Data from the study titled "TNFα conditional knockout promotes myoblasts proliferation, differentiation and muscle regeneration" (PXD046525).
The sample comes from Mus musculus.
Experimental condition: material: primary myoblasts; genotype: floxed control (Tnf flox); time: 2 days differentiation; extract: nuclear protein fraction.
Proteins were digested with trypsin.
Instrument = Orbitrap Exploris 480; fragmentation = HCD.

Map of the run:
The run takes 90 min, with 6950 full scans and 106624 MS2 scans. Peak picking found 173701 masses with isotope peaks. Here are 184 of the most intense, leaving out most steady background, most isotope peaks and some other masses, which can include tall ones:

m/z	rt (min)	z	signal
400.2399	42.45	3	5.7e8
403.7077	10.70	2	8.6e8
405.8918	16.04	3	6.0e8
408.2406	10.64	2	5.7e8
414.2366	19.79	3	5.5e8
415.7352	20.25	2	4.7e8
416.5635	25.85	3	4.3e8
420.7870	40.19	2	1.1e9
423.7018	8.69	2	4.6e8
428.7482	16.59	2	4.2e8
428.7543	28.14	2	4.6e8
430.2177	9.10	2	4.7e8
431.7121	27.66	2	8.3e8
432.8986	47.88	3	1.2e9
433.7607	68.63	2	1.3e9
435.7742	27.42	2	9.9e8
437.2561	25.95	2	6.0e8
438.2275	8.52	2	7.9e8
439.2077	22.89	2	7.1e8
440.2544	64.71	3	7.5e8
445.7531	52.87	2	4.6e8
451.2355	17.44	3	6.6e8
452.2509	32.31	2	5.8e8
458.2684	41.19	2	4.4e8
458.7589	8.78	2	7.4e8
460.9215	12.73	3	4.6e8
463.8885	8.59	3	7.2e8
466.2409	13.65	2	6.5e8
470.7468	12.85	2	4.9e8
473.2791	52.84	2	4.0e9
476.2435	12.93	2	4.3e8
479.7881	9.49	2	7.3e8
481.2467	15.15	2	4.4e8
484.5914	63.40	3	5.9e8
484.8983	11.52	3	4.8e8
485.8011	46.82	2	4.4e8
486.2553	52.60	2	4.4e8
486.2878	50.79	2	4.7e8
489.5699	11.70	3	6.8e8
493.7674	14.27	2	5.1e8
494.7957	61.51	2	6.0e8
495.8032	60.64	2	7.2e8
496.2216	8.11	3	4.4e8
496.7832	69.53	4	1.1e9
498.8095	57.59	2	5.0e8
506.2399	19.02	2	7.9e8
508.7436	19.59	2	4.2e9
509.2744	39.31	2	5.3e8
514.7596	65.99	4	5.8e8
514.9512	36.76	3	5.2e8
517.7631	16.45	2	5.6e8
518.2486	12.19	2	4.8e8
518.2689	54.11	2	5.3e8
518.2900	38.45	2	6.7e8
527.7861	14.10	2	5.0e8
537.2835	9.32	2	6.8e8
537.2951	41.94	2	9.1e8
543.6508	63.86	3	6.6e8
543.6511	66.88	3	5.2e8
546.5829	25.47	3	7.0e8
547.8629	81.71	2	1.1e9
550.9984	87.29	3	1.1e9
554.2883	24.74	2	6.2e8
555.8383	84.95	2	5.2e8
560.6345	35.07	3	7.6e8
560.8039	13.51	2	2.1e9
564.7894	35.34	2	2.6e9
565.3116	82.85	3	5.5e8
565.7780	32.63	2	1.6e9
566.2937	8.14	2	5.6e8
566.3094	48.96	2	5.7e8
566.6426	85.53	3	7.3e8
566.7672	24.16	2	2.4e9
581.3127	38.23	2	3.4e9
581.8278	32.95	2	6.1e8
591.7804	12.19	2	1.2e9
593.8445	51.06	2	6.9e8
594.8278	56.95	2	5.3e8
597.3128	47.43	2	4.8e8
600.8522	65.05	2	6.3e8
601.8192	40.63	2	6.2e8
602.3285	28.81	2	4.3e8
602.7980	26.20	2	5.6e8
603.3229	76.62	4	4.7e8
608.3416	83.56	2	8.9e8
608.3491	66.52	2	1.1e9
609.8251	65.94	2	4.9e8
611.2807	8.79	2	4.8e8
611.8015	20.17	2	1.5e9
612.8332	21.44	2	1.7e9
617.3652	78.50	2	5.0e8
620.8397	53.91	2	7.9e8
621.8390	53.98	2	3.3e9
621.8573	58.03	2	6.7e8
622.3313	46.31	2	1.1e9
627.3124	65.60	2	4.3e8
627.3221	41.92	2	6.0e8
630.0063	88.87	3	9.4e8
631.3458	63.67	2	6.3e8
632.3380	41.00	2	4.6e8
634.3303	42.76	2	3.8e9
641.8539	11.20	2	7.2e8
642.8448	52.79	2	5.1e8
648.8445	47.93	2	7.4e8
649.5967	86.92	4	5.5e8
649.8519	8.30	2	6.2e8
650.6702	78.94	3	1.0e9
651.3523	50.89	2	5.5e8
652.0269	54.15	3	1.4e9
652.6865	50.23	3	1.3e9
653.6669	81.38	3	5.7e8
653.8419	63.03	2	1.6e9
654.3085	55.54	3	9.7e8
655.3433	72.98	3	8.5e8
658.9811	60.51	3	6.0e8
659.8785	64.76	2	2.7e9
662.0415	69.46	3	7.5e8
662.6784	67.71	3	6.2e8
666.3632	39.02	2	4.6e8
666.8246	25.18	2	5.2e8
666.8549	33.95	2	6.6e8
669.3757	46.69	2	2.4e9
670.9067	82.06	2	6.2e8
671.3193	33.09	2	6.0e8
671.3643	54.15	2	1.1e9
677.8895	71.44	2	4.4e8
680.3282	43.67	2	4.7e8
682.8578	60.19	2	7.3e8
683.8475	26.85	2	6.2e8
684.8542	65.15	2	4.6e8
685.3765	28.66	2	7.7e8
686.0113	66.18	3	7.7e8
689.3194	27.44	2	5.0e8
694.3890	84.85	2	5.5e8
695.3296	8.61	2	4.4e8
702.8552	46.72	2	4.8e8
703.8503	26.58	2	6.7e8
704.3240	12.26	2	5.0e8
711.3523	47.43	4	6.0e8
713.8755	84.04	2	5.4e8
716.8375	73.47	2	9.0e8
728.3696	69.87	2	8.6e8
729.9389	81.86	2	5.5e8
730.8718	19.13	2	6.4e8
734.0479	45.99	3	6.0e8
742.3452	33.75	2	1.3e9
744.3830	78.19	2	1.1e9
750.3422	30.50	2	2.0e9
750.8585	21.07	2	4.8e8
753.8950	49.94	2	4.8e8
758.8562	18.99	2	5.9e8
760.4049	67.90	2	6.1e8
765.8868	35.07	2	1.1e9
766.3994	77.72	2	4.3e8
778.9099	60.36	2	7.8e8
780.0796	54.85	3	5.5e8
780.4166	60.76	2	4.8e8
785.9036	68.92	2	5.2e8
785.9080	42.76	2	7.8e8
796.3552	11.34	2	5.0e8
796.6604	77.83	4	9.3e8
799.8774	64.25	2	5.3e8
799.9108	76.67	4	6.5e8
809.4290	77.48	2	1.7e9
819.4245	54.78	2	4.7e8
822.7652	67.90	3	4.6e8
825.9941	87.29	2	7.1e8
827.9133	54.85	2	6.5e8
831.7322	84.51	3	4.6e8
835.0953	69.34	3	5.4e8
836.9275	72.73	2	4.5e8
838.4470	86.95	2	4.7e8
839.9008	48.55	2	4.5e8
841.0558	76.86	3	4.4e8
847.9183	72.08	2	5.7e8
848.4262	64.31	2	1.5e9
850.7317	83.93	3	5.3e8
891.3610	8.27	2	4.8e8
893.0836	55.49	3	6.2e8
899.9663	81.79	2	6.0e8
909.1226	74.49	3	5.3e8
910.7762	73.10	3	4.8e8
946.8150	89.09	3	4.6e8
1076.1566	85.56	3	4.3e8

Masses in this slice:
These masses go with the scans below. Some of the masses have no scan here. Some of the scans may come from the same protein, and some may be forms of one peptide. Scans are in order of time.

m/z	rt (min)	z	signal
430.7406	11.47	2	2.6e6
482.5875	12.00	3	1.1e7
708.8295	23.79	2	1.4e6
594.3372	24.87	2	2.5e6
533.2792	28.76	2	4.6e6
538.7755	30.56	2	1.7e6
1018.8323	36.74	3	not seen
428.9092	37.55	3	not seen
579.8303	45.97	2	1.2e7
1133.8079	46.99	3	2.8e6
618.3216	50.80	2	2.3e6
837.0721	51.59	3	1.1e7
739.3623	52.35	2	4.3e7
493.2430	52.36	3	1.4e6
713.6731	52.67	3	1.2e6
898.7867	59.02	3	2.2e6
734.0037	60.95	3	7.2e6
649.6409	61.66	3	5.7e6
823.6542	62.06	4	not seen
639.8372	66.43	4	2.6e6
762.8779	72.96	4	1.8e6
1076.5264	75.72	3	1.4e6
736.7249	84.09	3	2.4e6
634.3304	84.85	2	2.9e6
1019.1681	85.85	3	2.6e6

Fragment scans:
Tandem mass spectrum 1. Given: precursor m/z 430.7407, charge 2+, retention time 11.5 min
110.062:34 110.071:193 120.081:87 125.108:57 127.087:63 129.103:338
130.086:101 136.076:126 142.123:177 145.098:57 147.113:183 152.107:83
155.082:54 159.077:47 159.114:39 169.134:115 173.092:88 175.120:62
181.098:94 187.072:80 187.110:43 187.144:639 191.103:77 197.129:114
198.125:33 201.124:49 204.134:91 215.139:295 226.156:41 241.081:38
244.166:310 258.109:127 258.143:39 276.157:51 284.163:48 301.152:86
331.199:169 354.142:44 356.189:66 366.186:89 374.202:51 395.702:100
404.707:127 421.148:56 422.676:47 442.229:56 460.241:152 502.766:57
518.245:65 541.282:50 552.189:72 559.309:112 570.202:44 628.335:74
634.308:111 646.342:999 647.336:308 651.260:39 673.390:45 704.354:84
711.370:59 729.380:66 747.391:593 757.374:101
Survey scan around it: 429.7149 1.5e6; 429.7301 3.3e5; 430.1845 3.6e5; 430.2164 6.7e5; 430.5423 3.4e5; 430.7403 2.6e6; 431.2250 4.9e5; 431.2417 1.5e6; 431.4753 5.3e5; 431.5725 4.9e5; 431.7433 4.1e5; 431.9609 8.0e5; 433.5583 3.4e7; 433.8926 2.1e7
Annotation: 147.113 y1 +K, 244.166 y2 +P, 331.199 y3 +S, 460.241 y4 +E, 559.309 y5 +V, 646.342 y6 +S, 747.391 y7 +T, 374.202 y7^2, 215.139 b2 +LT, 129.103 y1-18, 130.086 y1-17, 226.156 y2-18, 442.229 y4-18, 628.335 y6-18, 729.380 y7-18, 197.129 b2-18, 284.163 b3-18, 187.144 a2, 159.114 int SV-28, 187.110 int SV
Candidates:
* LTSVESPK: 99%
Source protein: N-myc-interactor (Nmi, O35309)

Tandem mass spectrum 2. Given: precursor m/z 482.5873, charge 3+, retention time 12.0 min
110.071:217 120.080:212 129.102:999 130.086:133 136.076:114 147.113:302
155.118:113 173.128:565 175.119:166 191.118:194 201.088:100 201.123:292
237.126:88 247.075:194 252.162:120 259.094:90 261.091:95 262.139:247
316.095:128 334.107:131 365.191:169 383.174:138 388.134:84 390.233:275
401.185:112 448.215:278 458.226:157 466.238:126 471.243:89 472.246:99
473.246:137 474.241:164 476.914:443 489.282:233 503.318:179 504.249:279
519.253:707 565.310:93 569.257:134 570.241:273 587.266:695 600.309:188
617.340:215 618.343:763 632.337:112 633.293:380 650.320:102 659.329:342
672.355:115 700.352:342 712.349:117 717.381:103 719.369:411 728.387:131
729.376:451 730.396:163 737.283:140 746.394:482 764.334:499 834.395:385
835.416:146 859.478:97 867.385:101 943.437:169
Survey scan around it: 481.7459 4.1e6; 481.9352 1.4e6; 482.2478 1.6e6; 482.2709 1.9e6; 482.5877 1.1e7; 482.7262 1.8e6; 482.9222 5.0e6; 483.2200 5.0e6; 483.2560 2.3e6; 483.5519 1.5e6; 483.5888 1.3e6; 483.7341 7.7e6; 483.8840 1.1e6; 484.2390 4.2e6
Annotation: 147.113 y1 +K, 262.139 y2 +D, 390.233 y3 +K, 503.318 y4 +I, 252.162 y4^2, 618.343 y5 +D, 746.394 y6 +Q, 859.478 y7 +L, 659.329 y11^2, 458.226 b4, 587.266 b5 +E, 700.352 b6 +L, 943.437 b8 +QD, 650.320 b11^2 +IKD, 129.102 y1-18, 130.086 y1-17, 728.387 y6-18, 729.376 y6-17, 365.191 y6-17^2, 569.257 b5-18, 570.241 b5-17, 672.355 a6, 476.914 prec-17^3, 388.134 int EEE
Candidates:
* KAEEELQDIKDK: 99%
Source protein: Filamin A-interacting protein 1-like (Filip1l, Q6P6L0)

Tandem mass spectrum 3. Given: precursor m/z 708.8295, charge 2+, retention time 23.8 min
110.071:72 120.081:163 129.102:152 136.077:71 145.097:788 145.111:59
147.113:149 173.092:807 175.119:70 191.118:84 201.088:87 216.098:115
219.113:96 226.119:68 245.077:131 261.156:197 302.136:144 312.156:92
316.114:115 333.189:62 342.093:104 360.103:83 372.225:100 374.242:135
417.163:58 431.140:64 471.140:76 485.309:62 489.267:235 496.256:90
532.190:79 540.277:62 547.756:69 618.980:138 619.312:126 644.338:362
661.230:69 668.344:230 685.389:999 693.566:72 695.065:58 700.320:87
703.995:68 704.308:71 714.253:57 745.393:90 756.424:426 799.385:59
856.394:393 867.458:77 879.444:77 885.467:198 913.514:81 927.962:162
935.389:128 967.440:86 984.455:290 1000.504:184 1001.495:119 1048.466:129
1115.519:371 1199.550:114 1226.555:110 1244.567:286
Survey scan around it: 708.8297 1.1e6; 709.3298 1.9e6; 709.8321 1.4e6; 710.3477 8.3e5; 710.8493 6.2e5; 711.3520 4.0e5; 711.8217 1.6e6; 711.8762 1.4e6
Annotation: 147.113 y1 +K, 261.156 y2 +N, 374.242 y3 +L, 489.267 y4 +D, 685.389 y6 +PV, 756.424 y7 +A, 885.467 y8 +E, 1000.504 y9 +D, 1115.519 y10 +D, 1244.567 y11 +E, 173.092 b2 +TA, 302.136 b3 +E, 417.163 b4 +D, 532.190 b5 +D, 661.230 b6 +E, 129.102 y1-18, 867.458 y8-18, 1226.555 y11-18, 714.253 b7-18, 145.097 a2, 700.320 prec-17^2, 201.088 int AE, 245.077 int ED, 312.156 int PVD, 316.114 int AED, 342.093 int EDD-18, 360.103 int EDD, 431.140 int AEDD
Candidates:
* TAEDDEAPVDLNK: 99%
Source protein: Phosphatidylinositol 4-phosphate 3-kinase C2 domain-containing subunit alpha (Pik3c2a, Q61194)

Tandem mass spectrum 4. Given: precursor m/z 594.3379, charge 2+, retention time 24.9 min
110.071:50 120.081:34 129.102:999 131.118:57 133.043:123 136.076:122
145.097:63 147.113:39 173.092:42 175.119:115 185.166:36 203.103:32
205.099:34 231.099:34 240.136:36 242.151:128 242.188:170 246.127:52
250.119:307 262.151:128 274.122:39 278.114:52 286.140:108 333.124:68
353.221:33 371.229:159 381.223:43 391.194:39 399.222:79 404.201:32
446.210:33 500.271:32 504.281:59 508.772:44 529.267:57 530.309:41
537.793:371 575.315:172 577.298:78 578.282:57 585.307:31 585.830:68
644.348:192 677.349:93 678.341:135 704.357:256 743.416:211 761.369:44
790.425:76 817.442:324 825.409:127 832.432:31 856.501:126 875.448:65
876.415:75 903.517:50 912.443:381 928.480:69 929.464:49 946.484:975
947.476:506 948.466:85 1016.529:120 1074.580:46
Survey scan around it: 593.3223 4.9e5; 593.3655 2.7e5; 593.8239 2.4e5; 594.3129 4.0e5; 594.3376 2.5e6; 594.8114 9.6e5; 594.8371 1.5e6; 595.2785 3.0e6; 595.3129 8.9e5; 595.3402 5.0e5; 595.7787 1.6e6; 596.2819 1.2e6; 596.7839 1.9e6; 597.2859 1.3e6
Annotation: 175.119 y1 +R, 262.151 y2 +S, 391.194 y3 +E, 504.281 y4 +I, 575.315 y5 +A, 704.357 y6 +E, 817.442 y7 +L, 946.484 y8 +E, 1074.580 y9 +K, 537.793 y9^2, 242.188 b2 +IK, 371.229 b3 +E, 928.480 y8-18, 929.464 y8-17, 353.221 b3-18, 500.271 int KELE
Candidates:
* IKELEAIESR: 99%
Source protein: Filamin A-interacting protein 1-like (Filip1l, Q6P6L0)

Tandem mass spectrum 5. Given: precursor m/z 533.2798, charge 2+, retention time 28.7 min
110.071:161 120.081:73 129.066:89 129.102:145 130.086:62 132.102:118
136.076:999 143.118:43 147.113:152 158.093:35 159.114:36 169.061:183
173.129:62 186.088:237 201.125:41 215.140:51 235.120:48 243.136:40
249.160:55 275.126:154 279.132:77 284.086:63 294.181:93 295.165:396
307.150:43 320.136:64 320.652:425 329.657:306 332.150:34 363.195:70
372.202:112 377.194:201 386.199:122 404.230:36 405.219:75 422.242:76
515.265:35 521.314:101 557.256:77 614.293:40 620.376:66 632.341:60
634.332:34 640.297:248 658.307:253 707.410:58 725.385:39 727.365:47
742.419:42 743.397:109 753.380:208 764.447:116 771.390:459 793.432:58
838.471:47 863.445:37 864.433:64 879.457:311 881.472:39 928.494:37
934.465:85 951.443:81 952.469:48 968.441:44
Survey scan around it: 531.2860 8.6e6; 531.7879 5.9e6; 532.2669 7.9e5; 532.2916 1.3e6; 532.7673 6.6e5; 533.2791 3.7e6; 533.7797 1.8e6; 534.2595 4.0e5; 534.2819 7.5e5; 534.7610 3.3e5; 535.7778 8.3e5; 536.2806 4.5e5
Annotation: 132.102 y1 +L, 295.165 y2 +Y, 928.494 y8, 275.126 b2 +HH, 332.150 b3 +G, 557.256 b5 +PQ, 279.132 b5^2, 658.307 b6 +T, 329.657 b6^2, 771.390 b7 +L, 386.199 b7^2, 934.465 b8 +Y, 640.297 b6-18, 320.652 b6-18^2, 753.380 b7-18, 377.194 b7-18^2, 743.397 a7, 215.140 int TL, 110.071 immonium H, 136.076 immonium Y
Candidates:
* HHGPQTLYL: 99%
Source protein: Neutral alpha-glucosidase AB (Ganab, Q8BHN3)

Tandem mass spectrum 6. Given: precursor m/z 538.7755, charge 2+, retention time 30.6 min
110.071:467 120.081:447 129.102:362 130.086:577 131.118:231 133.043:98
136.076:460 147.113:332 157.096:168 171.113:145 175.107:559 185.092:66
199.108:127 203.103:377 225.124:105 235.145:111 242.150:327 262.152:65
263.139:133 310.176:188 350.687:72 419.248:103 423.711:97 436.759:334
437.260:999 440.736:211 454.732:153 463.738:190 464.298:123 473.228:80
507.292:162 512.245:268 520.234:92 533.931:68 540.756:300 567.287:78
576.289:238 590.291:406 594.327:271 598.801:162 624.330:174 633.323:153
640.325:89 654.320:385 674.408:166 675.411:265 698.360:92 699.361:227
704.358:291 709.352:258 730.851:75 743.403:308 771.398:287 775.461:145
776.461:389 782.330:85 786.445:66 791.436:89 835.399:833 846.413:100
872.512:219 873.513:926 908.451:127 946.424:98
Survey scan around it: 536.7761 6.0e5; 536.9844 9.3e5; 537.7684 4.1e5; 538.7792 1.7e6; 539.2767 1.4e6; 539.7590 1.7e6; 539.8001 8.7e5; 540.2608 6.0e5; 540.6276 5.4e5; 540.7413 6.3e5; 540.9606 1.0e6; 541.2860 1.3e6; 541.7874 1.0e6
Annotation: 262.152 y2 +SR, 520.234 y4 +EE, 633.323 y5 +L, 704.358 y6 +A, 835.399 y7 +M, 242.150 b2 +LQ, 946.424 y8-17, 473.228 y8-18^2, 225.124 b2-17
Candidates:
* LQMALEESR: 90%
Source protein: Epsin-2 (Epn2, Q8CHU3)

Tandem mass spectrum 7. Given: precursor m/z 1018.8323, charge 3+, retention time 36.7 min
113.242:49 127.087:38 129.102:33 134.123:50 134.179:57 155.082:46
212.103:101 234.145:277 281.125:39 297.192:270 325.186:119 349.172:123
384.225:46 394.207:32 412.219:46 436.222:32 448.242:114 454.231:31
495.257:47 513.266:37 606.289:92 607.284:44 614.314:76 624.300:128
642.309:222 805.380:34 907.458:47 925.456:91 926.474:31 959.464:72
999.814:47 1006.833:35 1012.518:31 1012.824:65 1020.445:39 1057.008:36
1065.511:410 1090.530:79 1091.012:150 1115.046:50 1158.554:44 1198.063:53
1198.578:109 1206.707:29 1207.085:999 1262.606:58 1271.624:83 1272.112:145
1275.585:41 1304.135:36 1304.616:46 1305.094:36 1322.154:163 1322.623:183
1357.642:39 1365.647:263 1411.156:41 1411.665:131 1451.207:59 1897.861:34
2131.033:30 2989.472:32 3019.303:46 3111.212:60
Annotation: 234.145 y2 +SK, 349.172 y3 +N(deam), 448.242 y4 +V, 805.380 y8, 1275.585 y13, 959.464 y19^2, 1065.511 y21^2 +PD, 1115.046 y22^2 +V, 1158.554 y23^2 +S, 1207.085 y24^2 +P, 1271.624 y25^2 +E, 1322.154 y26^2 +T, 1365.647 y27^2 +S, 999.814 y30^3 +PGL, 155.082 b2 +GP, 212.103 b3 +G, 325.186 b4 +L, 412.219 b5 +S, 513.266 b6 +T, 642.309 b7 +E, 925.456 b10 +PSV, 1304.135 b27^2, 1411.156 b29^2 +VN(deam), 129.102 y1-18, 1057.008 y21-17^2, 1198.063 y24-18^2, 1198.578 y24-17^2, 1262.606 y25-18^2, 394.207 b5-18, 495.257 b6-18, 624.300 b7-18, 907.458 b10-18, 127.087 a2, 297.192 a4, 384.225 a5, 614.314 a7, 1012.824 prec-18^3, 1411.665 b29^2 13C
Candidates:
* GPGLSTEPSVPDAQVSTRPSQSAGNADVN(deam)SK: 98%
Source protein: 28S rRNA (cytosine-C(5))-methyltransferase (Nop2, Q922K7)

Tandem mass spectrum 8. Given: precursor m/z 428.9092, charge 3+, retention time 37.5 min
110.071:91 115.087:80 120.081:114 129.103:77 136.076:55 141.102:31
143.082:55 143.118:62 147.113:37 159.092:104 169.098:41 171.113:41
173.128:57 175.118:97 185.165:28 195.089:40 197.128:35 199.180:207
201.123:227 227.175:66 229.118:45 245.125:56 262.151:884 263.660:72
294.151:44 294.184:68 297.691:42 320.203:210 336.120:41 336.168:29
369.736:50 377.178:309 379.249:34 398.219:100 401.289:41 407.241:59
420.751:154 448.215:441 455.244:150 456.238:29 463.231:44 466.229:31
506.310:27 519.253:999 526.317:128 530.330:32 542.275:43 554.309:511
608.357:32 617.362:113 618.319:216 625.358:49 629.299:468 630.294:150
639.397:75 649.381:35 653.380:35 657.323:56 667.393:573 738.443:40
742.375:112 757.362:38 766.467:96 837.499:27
Annotation: 175.118 y1 +R, 262.151 y2 +S, 377.178 y3 +D, 448.215 y4 +A, 519.253 y5 +A, 618.319 y6 +V, 398.219 b3 +FLH, 455.244 b4 +G, 554.309 b5 +V, 667.393 b6 +I, 766.467 b7 +V, 837.499 b8 +A, 245.125 y2-17, 649.381 b6-18, 526.317 a5, 639.397 a6, 115.087 int AA-28, 143.082 int AA, 143.118 int VA-28, 171.113 int VA, 195.089 int HG, 407.241 int LHGV, 110.071 immonium H, 120.081 immonium F
Candidates:
* FLHGVIVAADSR: 99%
Source protein: Proteasome subunit beta type-5 (Psmb5, O55234)

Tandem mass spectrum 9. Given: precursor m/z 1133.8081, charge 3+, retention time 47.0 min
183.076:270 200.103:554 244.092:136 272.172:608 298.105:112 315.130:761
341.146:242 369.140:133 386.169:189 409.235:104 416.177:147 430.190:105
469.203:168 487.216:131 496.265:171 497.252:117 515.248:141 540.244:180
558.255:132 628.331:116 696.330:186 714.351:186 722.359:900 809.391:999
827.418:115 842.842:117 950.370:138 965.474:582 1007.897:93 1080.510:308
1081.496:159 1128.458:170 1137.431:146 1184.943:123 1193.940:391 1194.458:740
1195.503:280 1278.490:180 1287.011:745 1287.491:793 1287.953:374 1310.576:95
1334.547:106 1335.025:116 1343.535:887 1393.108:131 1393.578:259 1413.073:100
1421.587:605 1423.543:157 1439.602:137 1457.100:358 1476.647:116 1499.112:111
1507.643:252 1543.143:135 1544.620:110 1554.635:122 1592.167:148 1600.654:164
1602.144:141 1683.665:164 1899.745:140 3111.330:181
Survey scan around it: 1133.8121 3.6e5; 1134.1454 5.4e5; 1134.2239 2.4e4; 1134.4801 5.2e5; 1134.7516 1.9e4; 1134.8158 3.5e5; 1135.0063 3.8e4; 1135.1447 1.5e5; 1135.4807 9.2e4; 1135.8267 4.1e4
Annotation: 272.172 y2 +PR, 409.235 y3 +H, 496.265 y4 +S, 722.359 y6 +PE, 809.391 y7 +S, 965.474 y9 +GV, 1080.510 y10 +D, 1310.576 y12 +DD, 1439.602 y13 +E, 1554.635 y14 +D, 1683.665 y15 +E, 1899.745 y17 +TD, 950.370 y17^2, 1007.897 y18^2 +D, 1193.940 y21^2 +NEE, 1287.011 y22^2 +W, 1343.535 y23^2 +L, 1421.587 y25^2 +GV, 1457.100 y26^2 +A, 1507.643 y27^2 +T, 1543.143 y28^2 +A, 1600.654 y29^2 +D, 200.103 b2 +AQ, 315.130 b3 +D, 386.169 b4 +A, 487.216 b5 +T, 558.255 b6 +A, 714.351 b8 +GV, 827.418 b9 +L, 1184.943 y21-18^2, 1278.490 y22-17^2, 1334.547 y23-18^2, 1335.025 y23-17^2, 1413.073 y25-17^2, 1499.112 y27-17^2, 1592.167 y29-17^2, 183.076 b2-17, 298.105 b3-17, 369.140 b4-17, 469.203 b5-18, 540.244 b6-18, 696.330 b8-18, 244.092 int QD, 416.177 int QDAT
Candidates:
* AQDATAGVLWNEEDTDEDEDDDGVSPESHPR: 99%
Source protein: 28S rRNA (cytosine-C(5))-methyltransferase (Nop2, Q922K7)

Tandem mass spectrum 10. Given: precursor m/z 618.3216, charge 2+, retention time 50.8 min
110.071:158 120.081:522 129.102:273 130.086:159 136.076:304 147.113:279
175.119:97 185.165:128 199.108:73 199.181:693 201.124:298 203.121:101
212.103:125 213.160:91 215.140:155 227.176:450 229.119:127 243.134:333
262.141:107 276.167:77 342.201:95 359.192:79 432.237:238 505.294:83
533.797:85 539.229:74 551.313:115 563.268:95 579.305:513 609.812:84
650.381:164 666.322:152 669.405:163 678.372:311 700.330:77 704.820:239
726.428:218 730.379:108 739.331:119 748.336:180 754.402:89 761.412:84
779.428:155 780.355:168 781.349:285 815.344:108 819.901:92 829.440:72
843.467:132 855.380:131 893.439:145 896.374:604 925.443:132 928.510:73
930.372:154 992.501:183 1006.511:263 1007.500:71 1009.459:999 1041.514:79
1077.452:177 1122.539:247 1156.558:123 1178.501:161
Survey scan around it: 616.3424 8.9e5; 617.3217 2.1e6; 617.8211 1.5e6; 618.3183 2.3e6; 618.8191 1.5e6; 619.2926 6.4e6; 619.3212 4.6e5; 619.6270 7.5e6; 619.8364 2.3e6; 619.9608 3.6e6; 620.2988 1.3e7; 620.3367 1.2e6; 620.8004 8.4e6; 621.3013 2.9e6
Annotation: 175.119 y1 +R, 276.167 y2 +T, 666.322 y5 +NFE, 781.349 y6 +D, 896.374 y7 +D, 1009.459 y8 +L, 1122.539 y9 +L, 227.176 b2 +IL, 199.181 a2, 342.201 int LLD, 120.081 immonium F
Candidates:
* ILLDDNFETR: 90%
Source protein: Phosphatidylinositol 4-phosphate 3-kinase C2 domain-containing subunit alpha (Pik3c2a, Q61194)
Another precursor seems to contribute: RGFAFVTFDDHDSVDK [z=3] - 147.113 y1, 262.141 y2, 432.237 b4, 563.268 y5, 579.305 b5, 678.372 b6, 700.330 y6, 1041.514 b9, 1077.452 y9, 1178.501 y10

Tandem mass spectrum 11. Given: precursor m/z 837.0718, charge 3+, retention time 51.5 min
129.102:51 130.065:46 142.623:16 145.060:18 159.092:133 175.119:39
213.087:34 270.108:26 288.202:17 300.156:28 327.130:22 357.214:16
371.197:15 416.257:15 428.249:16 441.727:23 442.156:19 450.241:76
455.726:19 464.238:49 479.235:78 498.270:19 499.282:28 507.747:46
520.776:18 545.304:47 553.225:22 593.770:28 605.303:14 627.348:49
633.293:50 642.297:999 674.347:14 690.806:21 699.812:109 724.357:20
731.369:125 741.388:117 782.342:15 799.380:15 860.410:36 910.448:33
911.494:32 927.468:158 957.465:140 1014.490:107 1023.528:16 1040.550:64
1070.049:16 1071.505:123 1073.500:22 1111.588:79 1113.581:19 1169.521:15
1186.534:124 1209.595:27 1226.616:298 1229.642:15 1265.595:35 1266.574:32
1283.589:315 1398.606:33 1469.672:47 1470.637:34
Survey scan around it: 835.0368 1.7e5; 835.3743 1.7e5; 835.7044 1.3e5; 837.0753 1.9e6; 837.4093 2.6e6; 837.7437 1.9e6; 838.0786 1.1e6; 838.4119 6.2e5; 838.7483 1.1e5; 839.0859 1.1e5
Annotation: 175.119 y1 +R, 288.202 y2 +I, 416.257 y3 +Q, 545.304 y4 +E, 674.347 y5 +E, 731.369 y6 +G, 860.410 y7 +E, 957.465 y8 +P, 479.235 y8^2, 1014.490 y9 +G, 507.747 y9^2, 1071.505 y10 +G, 1186.534 y11 +N(deam), 593.770 y11^2, 1283.589 y12 +P, 642.297 y12^2, 1398.606 y13 +D, 699.812 y13^2, 357.214 b3 +KID, 428.249 b4 +A, 499.282 b5 +A, 627.348 b6 +Q, 741.388 b7 +N, 371.197 b7^2, 927.468 b8 +W, 464.238 b8^2, 1040.550 b9 +L, 520.776 b9^2, 1111.588 b10 +A, 1226.616 b11 +D, 633.293 y12-18^2, 690.806 y13-18^2, 724.357 b7-17, 910.448 b8-17, 455.726 b8-17^2, 1023.528 b9-17, 1209.595 b11-17, 605.303 b11-17^2, 213.087 int DP, 270.108 int PN(deam)G, 300.156 int IDA, 327.130 int PN(deam)GG, 553.225 int PN(deam)GGPE, 159.092 immonium W
Candidates:
* KIDAAQNWLADPN(deam)GGPEGEEQIR: 99%
Source protein: Vinculin (Vcl, Q64727)

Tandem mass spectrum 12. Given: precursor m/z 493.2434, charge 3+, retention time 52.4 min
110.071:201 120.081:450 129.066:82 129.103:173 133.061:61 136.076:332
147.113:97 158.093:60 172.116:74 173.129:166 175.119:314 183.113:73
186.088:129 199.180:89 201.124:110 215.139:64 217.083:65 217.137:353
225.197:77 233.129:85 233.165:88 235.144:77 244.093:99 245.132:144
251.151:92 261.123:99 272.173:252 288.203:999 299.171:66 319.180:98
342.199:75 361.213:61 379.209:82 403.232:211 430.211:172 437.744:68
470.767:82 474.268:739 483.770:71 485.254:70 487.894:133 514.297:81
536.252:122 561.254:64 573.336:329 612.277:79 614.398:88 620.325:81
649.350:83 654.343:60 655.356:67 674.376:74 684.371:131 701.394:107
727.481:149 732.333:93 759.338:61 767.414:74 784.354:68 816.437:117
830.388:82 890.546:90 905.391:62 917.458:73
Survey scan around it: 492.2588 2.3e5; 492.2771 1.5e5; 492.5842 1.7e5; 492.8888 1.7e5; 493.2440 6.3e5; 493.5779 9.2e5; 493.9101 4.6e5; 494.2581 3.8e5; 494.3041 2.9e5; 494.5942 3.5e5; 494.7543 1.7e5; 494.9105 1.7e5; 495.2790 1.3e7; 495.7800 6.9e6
Annotation: 175.119 y1 +R, 288.203 y2 +L, 403.232 y3 +D, 474.268 y4 +A, 573.336 y5 +V, 701.394 y6 +Q, 917.458 y8 +TD, 245.132 b2 +ML, 430.211 b4 +GQ, 561.254 b5 +M, 905.391 b8 +TDQ, 158.093 y1-17, 684.371 y6-17, 342.199 y6-18^2, 217.137 a2, 186.088 int GQ, 217.083 int TD, 244.093 int DQ, 299.171 int LGQ
Candidates:
* MLGQMTDQVADLR: 99%
Source protein: Vinculin (Vcl, Q64727)

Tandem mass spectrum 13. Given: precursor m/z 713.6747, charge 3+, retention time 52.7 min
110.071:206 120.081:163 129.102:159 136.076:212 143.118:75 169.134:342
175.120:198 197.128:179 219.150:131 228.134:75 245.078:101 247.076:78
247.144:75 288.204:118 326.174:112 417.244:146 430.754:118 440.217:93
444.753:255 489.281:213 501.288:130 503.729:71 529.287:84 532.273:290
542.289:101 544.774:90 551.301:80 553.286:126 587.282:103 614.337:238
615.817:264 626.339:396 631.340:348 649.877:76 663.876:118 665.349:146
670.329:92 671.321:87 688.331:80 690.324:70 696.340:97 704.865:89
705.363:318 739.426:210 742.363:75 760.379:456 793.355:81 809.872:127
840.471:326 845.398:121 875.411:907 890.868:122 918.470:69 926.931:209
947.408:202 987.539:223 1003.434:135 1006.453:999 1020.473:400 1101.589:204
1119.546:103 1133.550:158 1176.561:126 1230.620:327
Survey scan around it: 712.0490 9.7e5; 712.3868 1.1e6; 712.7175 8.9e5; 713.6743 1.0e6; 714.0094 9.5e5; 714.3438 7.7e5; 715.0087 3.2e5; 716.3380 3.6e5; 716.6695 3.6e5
Annotation: 175.120 y1 +R, 288.204 y2 +L, 417.244 y3 +E, 532.273 y4 +D, 631.340 y5 +V, 760.379 y6 +E, 875.411 y7 +D, 1006.453 y8 +M, 503.729 y8^2, 1119.546 y9 +I, 1176.561 y10 +G, 228.134 b2 +IN, 542.289 b5 +KGE, 705.363 b6 +Y, 1020.473 b10, 1133.550 b11 +I, 690.324 b13^2 +MD, 742.363 y6-18, 688.331 b6-17, 1003.434 b10-17, 245.078 int DE, 247.076 int MD, 136.076 immonium Y
Candidates:
* INKGEYGNSGIMDEVDELR: 99%
Source protein: Filamin A-interacting protein 1-like (Filip1l, Q6P6L0)

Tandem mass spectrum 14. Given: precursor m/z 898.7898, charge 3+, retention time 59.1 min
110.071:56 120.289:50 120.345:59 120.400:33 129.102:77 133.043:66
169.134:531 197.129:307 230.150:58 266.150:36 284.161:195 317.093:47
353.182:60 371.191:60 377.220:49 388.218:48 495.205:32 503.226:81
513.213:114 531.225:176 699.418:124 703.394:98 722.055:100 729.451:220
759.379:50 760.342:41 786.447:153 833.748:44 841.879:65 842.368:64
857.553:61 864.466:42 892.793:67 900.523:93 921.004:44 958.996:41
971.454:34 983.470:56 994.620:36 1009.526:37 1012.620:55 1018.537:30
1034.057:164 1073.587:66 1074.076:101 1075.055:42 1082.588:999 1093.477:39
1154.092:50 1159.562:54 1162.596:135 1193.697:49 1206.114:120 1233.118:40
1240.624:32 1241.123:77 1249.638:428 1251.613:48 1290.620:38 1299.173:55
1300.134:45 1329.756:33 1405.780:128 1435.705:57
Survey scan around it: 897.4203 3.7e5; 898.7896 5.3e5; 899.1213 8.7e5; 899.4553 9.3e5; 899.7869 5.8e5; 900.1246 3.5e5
Annotation: 699.418 y6, 786.447 y7 +S, 1012.620 y9 +LL, 1329.756 y12 +PGY, 1159.562 y20^2, 1233.118 y21^2 +F, 230.150 b2 +TK, 377.220 b3 +F, 760.342 b13^2, 841.879 b14^2 +Y, 994.620 y9-18, 1251.613 b22-18^2, 892.793 prec-18^3, 110.071 immonium H, 133.043 immonium C(cam)
Candidates:
* TKFPYTDHC(cam)TNPGYLLSPVTVQR: 90%
Source protein: Phosphatidylinositol 4-phosphate 3-kinase C2 domain-containing subunit alpha (Pik3c2a, Q61194)

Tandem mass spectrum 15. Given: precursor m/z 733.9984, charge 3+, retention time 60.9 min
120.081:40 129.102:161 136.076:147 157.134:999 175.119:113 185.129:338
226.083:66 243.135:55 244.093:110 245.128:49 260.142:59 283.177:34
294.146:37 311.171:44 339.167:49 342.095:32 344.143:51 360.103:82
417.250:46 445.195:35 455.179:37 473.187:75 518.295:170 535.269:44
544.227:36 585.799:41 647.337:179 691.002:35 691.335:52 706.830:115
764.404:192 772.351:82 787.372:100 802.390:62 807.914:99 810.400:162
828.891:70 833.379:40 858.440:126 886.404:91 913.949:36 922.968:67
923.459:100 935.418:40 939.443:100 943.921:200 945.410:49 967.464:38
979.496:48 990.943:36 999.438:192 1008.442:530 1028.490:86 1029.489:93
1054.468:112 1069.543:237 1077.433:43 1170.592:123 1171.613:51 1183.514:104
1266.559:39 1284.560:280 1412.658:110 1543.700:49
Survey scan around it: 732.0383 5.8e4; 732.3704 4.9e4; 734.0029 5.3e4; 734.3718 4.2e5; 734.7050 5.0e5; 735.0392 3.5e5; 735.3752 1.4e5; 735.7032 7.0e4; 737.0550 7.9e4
Annotation: 175.119 y1 +R, 417.250 y3 +LE, 518.295 y4 +T, 647.337 y5 +E, 810.400 y6 +Y, 939.443 y7 +E, 1054.468 y8 +D, 1183.514 y9 +E, 1284.560 y10 +T, 1412.658 y11 +K, 706.830 y11^2, 1543.700 y12 +M, 772.351 y12^2, 828.891 y13^2 +L, 886.404 y14^2 +D, 943.921 y15^2 +D, 1008.442 y16^2 +E, 185.129 b2 +AI, 544.227 b5 +EDD, 1266.559 y10-18, 935.418 y15-17^2, 999.438 y16-18^2, 157.134 a2, 243.135 int IE, 260.142 int MK, 342.095 int EDD-18, 344.143 int DDL, 360.103 int EDD, 473.187 int IEDD, 136.076 immonium Y
Candidates:
* AIEDDLMKTEDEYETLER: 90%
Source protein: Filamin A-interacting protein 1-like (Filip1l, Q6P6L0)

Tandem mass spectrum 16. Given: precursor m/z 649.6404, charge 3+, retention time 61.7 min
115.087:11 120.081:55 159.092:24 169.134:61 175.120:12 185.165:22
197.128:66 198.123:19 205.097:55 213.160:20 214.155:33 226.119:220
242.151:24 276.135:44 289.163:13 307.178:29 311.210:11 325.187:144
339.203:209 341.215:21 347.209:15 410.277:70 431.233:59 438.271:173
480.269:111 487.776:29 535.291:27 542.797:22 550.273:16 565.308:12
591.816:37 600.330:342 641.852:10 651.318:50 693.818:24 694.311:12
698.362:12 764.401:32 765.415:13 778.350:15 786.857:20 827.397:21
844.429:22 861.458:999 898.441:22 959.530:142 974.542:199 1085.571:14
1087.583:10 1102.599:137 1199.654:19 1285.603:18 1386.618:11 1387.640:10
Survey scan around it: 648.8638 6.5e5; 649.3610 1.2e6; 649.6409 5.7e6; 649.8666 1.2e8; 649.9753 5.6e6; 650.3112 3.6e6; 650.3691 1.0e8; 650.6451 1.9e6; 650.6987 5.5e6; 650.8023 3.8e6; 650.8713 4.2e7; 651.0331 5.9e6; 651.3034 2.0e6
Annotation: 698.362 y5, 827.397 y6 +E, 898.441 y7 +A, 1386.618 y12, 693.818 y12^2, 786.857 y13^2 +W, 205.097 b2 +FG, 276.135 b3 +A, 778.350 y13-17^2, 120.081 immonium F, 159.092 immonium W
Candidates:
* FGAVWTGDNTAEWDHLK: 90%
Source protein: Neutral alpha-glucosidase AB (Ganab, Q8BHN3)
Another precursor seems to contribute: VPQLPITNFNR [z=2] - 175.120 y1, 197.128 b2, 289.163 y2, 325.187 b3, 438.271 b4, 550.273 y4, 651.318 y5, 764.401 y6, 861.458 y7, 974.542 y8, 1102.599 y9, 1199.654 y10

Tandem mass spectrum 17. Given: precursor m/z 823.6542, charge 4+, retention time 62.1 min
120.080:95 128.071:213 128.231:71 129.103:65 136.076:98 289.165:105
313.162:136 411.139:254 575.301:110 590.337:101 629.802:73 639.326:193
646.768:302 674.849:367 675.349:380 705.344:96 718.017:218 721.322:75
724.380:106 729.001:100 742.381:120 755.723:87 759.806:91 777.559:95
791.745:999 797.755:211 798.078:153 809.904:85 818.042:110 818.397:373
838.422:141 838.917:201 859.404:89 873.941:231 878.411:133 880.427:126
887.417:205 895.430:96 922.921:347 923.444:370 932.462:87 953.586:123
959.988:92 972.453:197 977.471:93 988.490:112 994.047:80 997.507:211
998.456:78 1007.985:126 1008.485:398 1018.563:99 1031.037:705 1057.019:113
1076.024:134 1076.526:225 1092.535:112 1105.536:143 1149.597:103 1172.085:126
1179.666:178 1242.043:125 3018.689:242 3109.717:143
Annotation: 289.165 y2 +NR, 742.381 y6, 997.507 y9 +PSA, 887.417 y16^2, 922.921 y17^2 +A, 972.453 y18^2 +V, 1007.985 y19^2 +A, 1018.563 b9, 1149.597 b10 +M, 575.301 b10^2, 639.326 b11^2 +Q, 674.849 b12^2 +A, 724.380 b13^2 +V, 809.904 y15-98^2, 838.422 y16-98^2, 878.411 y16-18^2, 873.941 y17-98^2, 136.076 immonium Y, 675.349 b12^2 13C, 838.917 y16-98^2 13C
Candidates:
* IHIHLGSPYMQAVAGPMRPAS(ph)PSAPLQDNR: 80%
* something else: 20%
Source protein: Filamin A-interacting protein 1-like (Filip1l, Q6P6L0), if the peptide is right

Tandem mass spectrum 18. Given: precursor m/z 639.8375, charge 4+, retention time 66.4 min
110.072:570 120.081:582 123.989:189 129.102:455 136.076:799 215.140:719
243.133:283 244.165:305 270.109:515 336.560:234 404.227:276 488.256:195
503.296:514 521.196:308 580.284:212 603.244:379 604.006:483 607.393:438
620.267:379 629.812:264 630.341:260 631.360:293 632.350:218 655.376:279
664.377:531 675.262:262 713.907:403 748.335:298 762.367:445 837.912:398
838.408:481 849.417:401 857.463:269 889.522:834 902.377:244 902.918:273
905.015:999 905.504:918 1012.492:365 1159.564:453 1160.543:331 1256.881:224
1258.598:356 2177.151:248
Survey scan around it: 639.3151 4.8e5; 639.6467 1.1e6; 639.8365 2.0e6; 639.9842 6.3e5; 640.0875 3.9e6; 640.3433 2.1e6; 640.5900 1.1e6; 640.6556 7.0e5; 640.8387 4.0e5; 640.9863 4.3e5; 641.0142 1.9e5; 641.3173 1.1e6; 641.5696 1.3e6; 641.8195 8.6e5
Annotation: 607.393 y5, 889.522 y8 +PGQ, 664.377 y12^2, 713.907 y13^2 +V, 905.015 y17^2, 521.196 b5, 620.267 b6 +V, 748.335 b7 +Q, 129.102 y1-18, 655.376 y12-18^2, 603.244 b6-17, 902.918 b18-17^2, 270.109 int PGD, 110.072 immonium H, 120.081 immonium F
Candidates:
* SN(deam)GNFVQPGDLVLSHTPGQPLHIK: 85%
* SNGN(deam)FVQPGDLVLSHTPGQPLHIK: 5%
The site of the modification is ambiguous.
Source protein: Filamin A-interacting protein 1-like (Filip1l, Q6P6L0)

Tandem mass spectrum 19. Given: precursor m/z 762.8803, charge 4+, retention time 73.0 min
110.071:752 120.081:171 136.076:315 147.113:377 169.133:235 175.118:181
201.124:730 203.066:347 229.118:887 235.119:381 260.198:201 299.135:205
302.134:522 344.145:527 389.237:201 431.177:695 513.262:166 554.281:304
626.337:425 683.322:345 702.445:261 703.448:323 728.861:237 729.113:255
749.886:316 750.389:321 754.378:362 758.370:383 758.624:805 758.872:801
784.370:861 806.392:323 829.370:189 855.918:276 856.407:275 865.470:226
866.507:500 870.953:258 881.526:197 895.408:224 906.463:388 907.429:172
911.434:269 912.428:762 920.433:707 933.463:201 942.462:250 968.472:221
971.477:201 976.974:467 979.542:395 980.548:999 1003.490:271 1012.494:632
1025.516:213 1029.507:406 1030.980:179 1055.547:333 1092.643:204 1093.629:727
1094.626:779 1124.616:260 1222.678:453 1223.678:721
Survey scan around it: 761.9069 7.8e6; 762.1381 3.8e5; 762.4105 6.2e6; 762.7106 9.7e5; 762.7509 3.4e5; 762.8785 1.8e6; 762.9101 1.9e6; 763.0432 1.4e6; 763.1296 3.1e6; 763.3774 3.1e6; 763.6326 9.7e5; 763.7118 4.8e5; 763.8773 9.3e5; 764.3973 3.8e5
Annotation: 175.118 y1 +R, 554.281 y4 +NQH, 683.322 y5 +E, 784.370 y6 +T, 912.428 y7 +Q, 1025.516 y8 +L, 513.262 y8^2, 235.119 b2 +HP, 933.463 b8, 855.918 b14^2, 920.433 b15^2 +E, 976.974 b16^2 +L, 1012.494 b17^2 +A, 895.408 y7-17, 911.434 b15-18^2, 1003.490 b17-18^2, 758.370 prec-18^4, 758.624 prec-17^4, 110.071 immonium H, 136.076 immonium Y, 758.872 prec-17^4 13C
Candidates:
* HPVEELLDSYHYQVELALQTENQHR: 90%
Source protein: Phosphatidylinositol 4-phosphate 3-kinase C2 domain-containing subunit alpha (Pik3c2a, Q61194)
Another precursor seems to contribute: SDVEINYSLIEIK [z=2] - 147.113 y1, 203.066 b2, 260.198 y2, 302.134 b3, 389.237 y3, 431.177 b4, 702.445 y6, 979.542 y8

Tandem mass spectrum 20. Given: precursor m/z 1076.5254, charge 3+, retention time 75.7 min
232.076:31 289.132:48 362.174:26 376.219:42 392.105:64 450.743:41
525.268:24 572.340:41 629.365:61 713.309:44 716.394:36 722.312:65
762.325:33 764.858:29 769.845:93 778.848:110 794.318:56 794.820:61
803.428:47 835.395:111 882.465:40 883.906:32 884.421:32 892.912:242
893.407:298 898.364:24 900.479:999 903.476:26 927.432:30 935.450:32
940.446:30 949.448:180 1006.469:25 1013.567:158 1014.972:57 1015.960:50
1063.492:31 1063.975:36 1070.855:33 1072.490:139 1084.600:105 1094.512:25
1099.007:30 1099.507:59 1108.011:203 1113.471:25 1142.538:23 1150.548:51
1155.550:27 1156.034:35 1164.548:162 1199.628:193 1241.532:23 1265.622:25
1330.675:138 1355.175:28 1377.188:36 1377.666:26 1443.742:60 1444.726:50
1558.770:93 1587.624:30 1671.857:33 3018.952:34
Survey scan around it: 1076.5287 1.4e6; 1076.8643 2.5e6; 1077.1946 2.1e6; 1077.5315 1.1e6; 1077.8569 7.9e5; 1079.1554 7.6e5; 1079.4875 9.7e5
Annotation: 376.219 y3 +TQK, 572.340 y5 +PV, 629.365 y6 +G, 716.394 y7 +S, 803.428 y8 +S, 900.479 y9 +P, 450.743 y9^2, 1013.567 y10 +L, 1084.600 y11 +A, 1199.628 y12 +D, 1330.675 y13 +M, 1443.742 y14 +L, 1558.770 y15 +D, 1671.857 y16 +L, 232.076 b2 +AC(cam), 392.105 b3 +C(cam), 898.364 b8, 1113.471 b10 +SQ, 1241.532 b11 +Q, 722.312 b13^2 +TT, 778.848 b14^2 +L, 835.395 b15^2 +L, 892.912 b16^2 +D, 949.448 b17^2 +L, 1014.972 b18^2 +M, 1072.490 b19^2 +D, 1108.011 b20^2 +A, 1164.548 b21^2 +L, 882.465 y9-18, 713.309 b13-18^2, 769.845 b14-18^2, 883.906 b16-18^2, 940.446 b17-18^2, 1006.469 b18-17^2, 1063.492 b19-18^2, 1063.975 b19-17^2, 1099.007 b20-18^2, 1099.507 b20-17^2, 1155.550 b21-18^2, 1156.034 b21-17^2, 1070.855 prec-17^3, 289.132 int C(cam)K, 525.268 int PSSGPV, 893.407 b16^2 13C
Candidates:
* AC(cam)C(cam)KPGSHSQQTTLLDLMDALPSSGPVTQK: 99%
Source protein: Epsin-2 (Epn2, Q8CHU3)

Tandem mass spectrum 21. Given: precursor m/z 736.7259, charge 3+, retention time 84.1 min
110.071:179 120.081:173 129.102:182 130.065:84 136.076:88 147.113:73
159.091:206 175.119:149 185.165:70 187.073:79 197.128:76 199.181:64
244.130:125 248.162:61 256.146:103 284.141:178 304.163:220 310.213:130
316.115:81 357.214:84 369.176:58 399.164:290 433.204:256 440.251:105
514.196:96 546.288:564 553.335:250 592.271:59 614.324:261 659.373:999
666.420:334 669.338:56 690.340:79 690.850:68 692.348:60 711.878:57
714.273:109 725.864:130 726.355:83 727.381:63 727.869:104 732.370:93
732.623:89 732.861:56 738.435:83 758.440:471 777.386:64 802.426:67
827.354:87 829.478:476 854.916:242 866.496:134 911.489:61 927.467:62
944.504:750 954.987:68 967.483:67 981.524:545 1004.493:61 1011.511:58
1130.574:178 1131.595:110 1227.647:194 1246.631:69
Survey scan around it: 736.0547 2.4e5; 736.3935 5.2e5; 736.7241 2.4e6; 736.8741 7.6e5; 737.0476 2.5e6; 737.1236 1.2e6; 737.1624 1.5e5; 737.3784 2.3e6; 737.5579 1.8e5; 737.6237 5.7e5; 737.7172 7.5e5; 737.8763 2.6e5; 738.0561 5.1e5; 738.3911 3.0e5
Annotation: 175.119 y1 +R, 304.163 y2 +E, 433.204 y3 +E, 546.288 y4 +L, 659.373 y5 +L, 758.440 y6 +V, 829.478 y7 +A, 944.504 y8 +D, 1130.574 y9 +W, 1227.647 y10 +P, 614.324 y10^2, 244.130 b2 +KD, 440.251 b4 +PV, 553.335 b5 +L, 666.420 b6 +L, 866.496 b8 +AE, 981.524 b9 +D, 690.340 b12^2 +PWD, 725.864 b13^2 +A, 927.467 y8-17, 187.073 int DA, 197.128 int PV, 256.146 int PW-28, 284.141 int PW, 310.213 int PVL, 316.115 int AED, 399.164 int DPW, 514.196 int DPWD, 159.091 immonium W
Candidates:
* KDPVLLAEDPWDAVLLEER: 99%
Source protein: Phosphatidylinositol 4-phosphate 3-kinase C2 domain-containing subunit alpha (Pik3c2a, Q61194)

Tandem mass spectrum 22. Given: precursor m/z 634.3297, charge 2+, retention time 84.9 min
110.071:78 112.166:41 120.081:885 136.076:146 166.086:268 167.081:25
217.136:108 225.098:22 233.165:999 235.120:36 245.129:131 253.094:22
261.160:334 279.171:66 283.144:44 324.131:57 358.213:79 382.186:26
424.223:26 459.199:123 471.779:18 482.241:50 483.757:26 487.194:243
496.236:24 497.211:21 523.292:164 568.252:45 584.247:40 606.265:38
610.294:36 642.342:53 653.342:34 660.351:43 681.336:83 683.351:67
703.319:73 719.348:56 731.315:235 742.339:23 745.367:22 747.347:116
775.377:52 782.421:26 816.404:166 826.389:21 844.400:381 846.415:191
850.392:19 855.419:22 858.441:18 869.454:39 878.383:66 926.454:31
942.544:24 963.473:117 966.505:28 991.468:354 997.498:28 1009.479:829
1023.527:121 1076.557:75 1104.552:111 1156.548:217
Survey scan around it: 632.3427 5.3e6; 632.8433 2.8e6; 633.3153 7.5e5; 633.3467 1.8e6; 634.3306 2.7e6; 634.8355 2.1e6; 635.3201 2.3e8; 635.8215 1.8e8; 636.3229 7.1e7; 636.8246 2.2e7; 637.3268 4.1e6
Annotation: 683.351 y5, 782.421 y6 +V, 869.454 y7 +S, 966.505 y8 +P, 483.757 y8^2, 1023.527 y9 +G, 245.129 b2 +ML, 217.136 a2, 120.081 immonium F
Candidates:
* MLGPSVFDVFR: 70%
* something else: 30%
Source protein: Neutral alpha-glucosidase AB (Ganab, Q8BHN3), if the peptide is right

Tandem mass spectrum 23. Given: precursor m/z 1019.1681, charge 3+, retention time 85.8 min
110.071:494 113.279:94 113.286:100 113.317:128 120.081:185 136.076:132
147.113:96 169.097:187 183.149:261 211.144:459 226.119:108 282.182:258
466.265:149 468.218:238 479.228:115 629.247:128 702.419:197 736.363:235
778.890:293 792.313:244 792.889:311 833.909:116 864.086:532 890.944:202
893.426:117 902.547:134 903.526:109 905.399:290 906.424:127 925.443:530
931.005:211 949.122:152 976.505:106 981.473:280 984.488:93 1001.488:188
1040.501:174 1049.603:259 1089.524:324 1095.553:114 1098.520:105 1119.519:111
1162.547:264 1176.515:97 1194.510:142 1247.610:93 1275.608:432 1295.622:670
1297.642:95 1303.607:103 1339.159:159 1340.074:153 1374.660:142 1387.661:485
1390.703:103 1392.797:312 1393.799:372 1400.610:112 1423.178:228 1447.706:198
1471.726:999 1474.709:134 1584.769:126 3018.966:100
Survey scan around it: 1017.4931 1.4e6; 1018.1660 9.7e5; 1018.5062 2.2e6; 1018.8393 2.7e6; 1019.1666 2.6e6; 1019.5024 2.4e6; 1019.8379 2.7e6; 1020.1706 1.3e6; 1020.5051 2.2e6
Annotation: 629.247 y4, 792.313 y5 +Y, 905.399 y6 +I, 1089.524 y8 +AL, 1275.608 y9 +W, 1374.660 y10 +V, 1471.726 y11 +P, 736.363 y11^2, 1040.501 y17^2, 1295.622 y22^2, 1387.661 y24^2 +PS, 925.443 y24^3, 1423.178 y25^2 +A, 949.122 y25^3, 981.473 y26^3 +P, 211.144 b2 +LP, 282.182 b3 +A, 466.265 b5 +PS, 976.505 b10, 1390.703 b14, 1447.706 b15 +G, 1584.769 b16 +H, 792.889 b16^2, 890.944 b18^2 +PV, 183.149 a2, 169.097 int PA, 110.071 immonium H, 136.076 immonium Y
Candidates:
* LPAPSPGLQDGEVEGHPVWALIYYC(cam)MR: 98%
Source protein: Nuclear pore complex protein Nup93 (Nup93, Q8BJ71)
Another precursor seems to contribute: LEDGTEFDSSLPQNQPFVFSLGTGQVIK [z=3] - 147.113 y1, 702.419 y7, 1049.603 y10, 1194.510 b11, 1392.797 y13

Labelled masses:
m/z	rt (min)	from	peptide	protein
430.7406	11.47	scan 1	LTSVESPK	Nmi
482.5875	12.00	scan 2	KAEEELQDIKDK	Filip1l
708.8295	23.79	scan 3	TAEDDEAPVDLNK	Pik3c2a
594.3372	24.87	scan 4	IKELEAIESR	Filip1l
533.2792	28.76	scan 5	HHGPQTLYL	Ganab
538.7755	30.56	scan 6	LQMALEESR	Epn2
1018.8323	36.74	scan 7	GPGLSTEPSVPDAQVSTRPSQSAGNADVN(deam)SK	Nop2
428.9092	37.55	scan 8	FLHGVIVAADSR	Psmb5
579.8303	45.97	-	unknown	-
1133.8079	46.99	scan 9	AQDATAGVLWNEEDTDEDEDDDGVSPESHPR	Nop2
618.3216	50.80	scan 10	ILLDDNFETR	Pik3c2a
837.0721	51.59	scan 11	KIDAAQNWLADPN(deam)GGPEGEEQIR	Vcl
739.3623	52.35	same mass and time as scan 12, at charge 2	MLGQMTDQVADLR	Vcl
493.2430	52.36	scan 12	MLGQMTDQVADLR	Vcl
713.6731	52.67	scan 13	INKGEYGNSGIMDEVDELR	Filip1l
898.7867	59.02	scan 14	TKFPYTDHC(cam)TNPGYLLSPVTVQR	Pik3c2a
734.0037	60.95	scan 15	AIEDDLMKTEDEYETLER	Filip1l
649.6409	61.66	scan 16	FGAVWTGDNTAEWDHLK	Ganab
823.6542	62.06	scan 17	IHIHLGSPYMQAVAGPMRPAS(ph)PSAPLQDNR (uncertain)	Filip1l, if the peptide is right
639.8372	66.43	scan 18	SN(deam)GNFVQPGDLVLSHTPGQPLHIK (site uncertain)	Filip1l
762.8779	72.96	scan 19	HPVEELLDSYHYQVELALQTENQHR	Pik3c2a
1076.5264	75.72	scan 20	AC(cam)C(cam)KPGSHSQQTTLLDLMDALPSSGPVTQK	Epn2
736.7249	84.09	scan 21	KDPVLLAEDPWDAVLLEER	Pik3c2a
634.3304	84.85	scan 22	MLGPSVFDVFR (uncertain)	Ganab, if the peptide is right
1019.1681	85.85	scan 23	LPAPSPGLQDGEVEGHPVWALIYYC(cam)MR	Nup93

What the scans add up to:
- Scans 2, 4, 13, 15 and 18: 5 peptides of Filamin A-interacting protein 1-like (Filip1l, Q6P6L0). These scans cover residues 344-374, 467-476, 642-659 and 880-903 of its 1131 residues. Scan 17 may belong here too.
- Scans 3, 10, 14, 19 and 21: 5 peptides of Phosphatidylinositol 4-phosphate 3-kinase C2 domain-containing subunit alpha (Pik3c2a, Q61194). These scans cover residues 103-112, 296-314, 394-416, 521-533 and 549-573 of its 1686 residues.
- Scans 5 and 16: 2 peptides of Neutral alpha-glucosidase AB (Ganab, Q8BHN3). These scans cover residues 611-627 and 785-793 of its 944 residues. Scan 22 may belong here too.
- Scans 6 and 20: 2 peptides of Epsin-2 (Epn2, Q8CHU3). These scans cover residues 260-268 and 282-311 of its 595 residues.
- Scans 7 and 9: 2 peptides of 28S rRNA (cytosine-C(5))-methyltransferase (Nop2, Q922K7). These scans cover residues 155-185 and 641-671 of its 793 residues.
- Scans 11 and 12: 2 peptides of Vinculin (Vcl, Q64727). These scans cover residues 327-339 and 387-409 of its 1066 residues.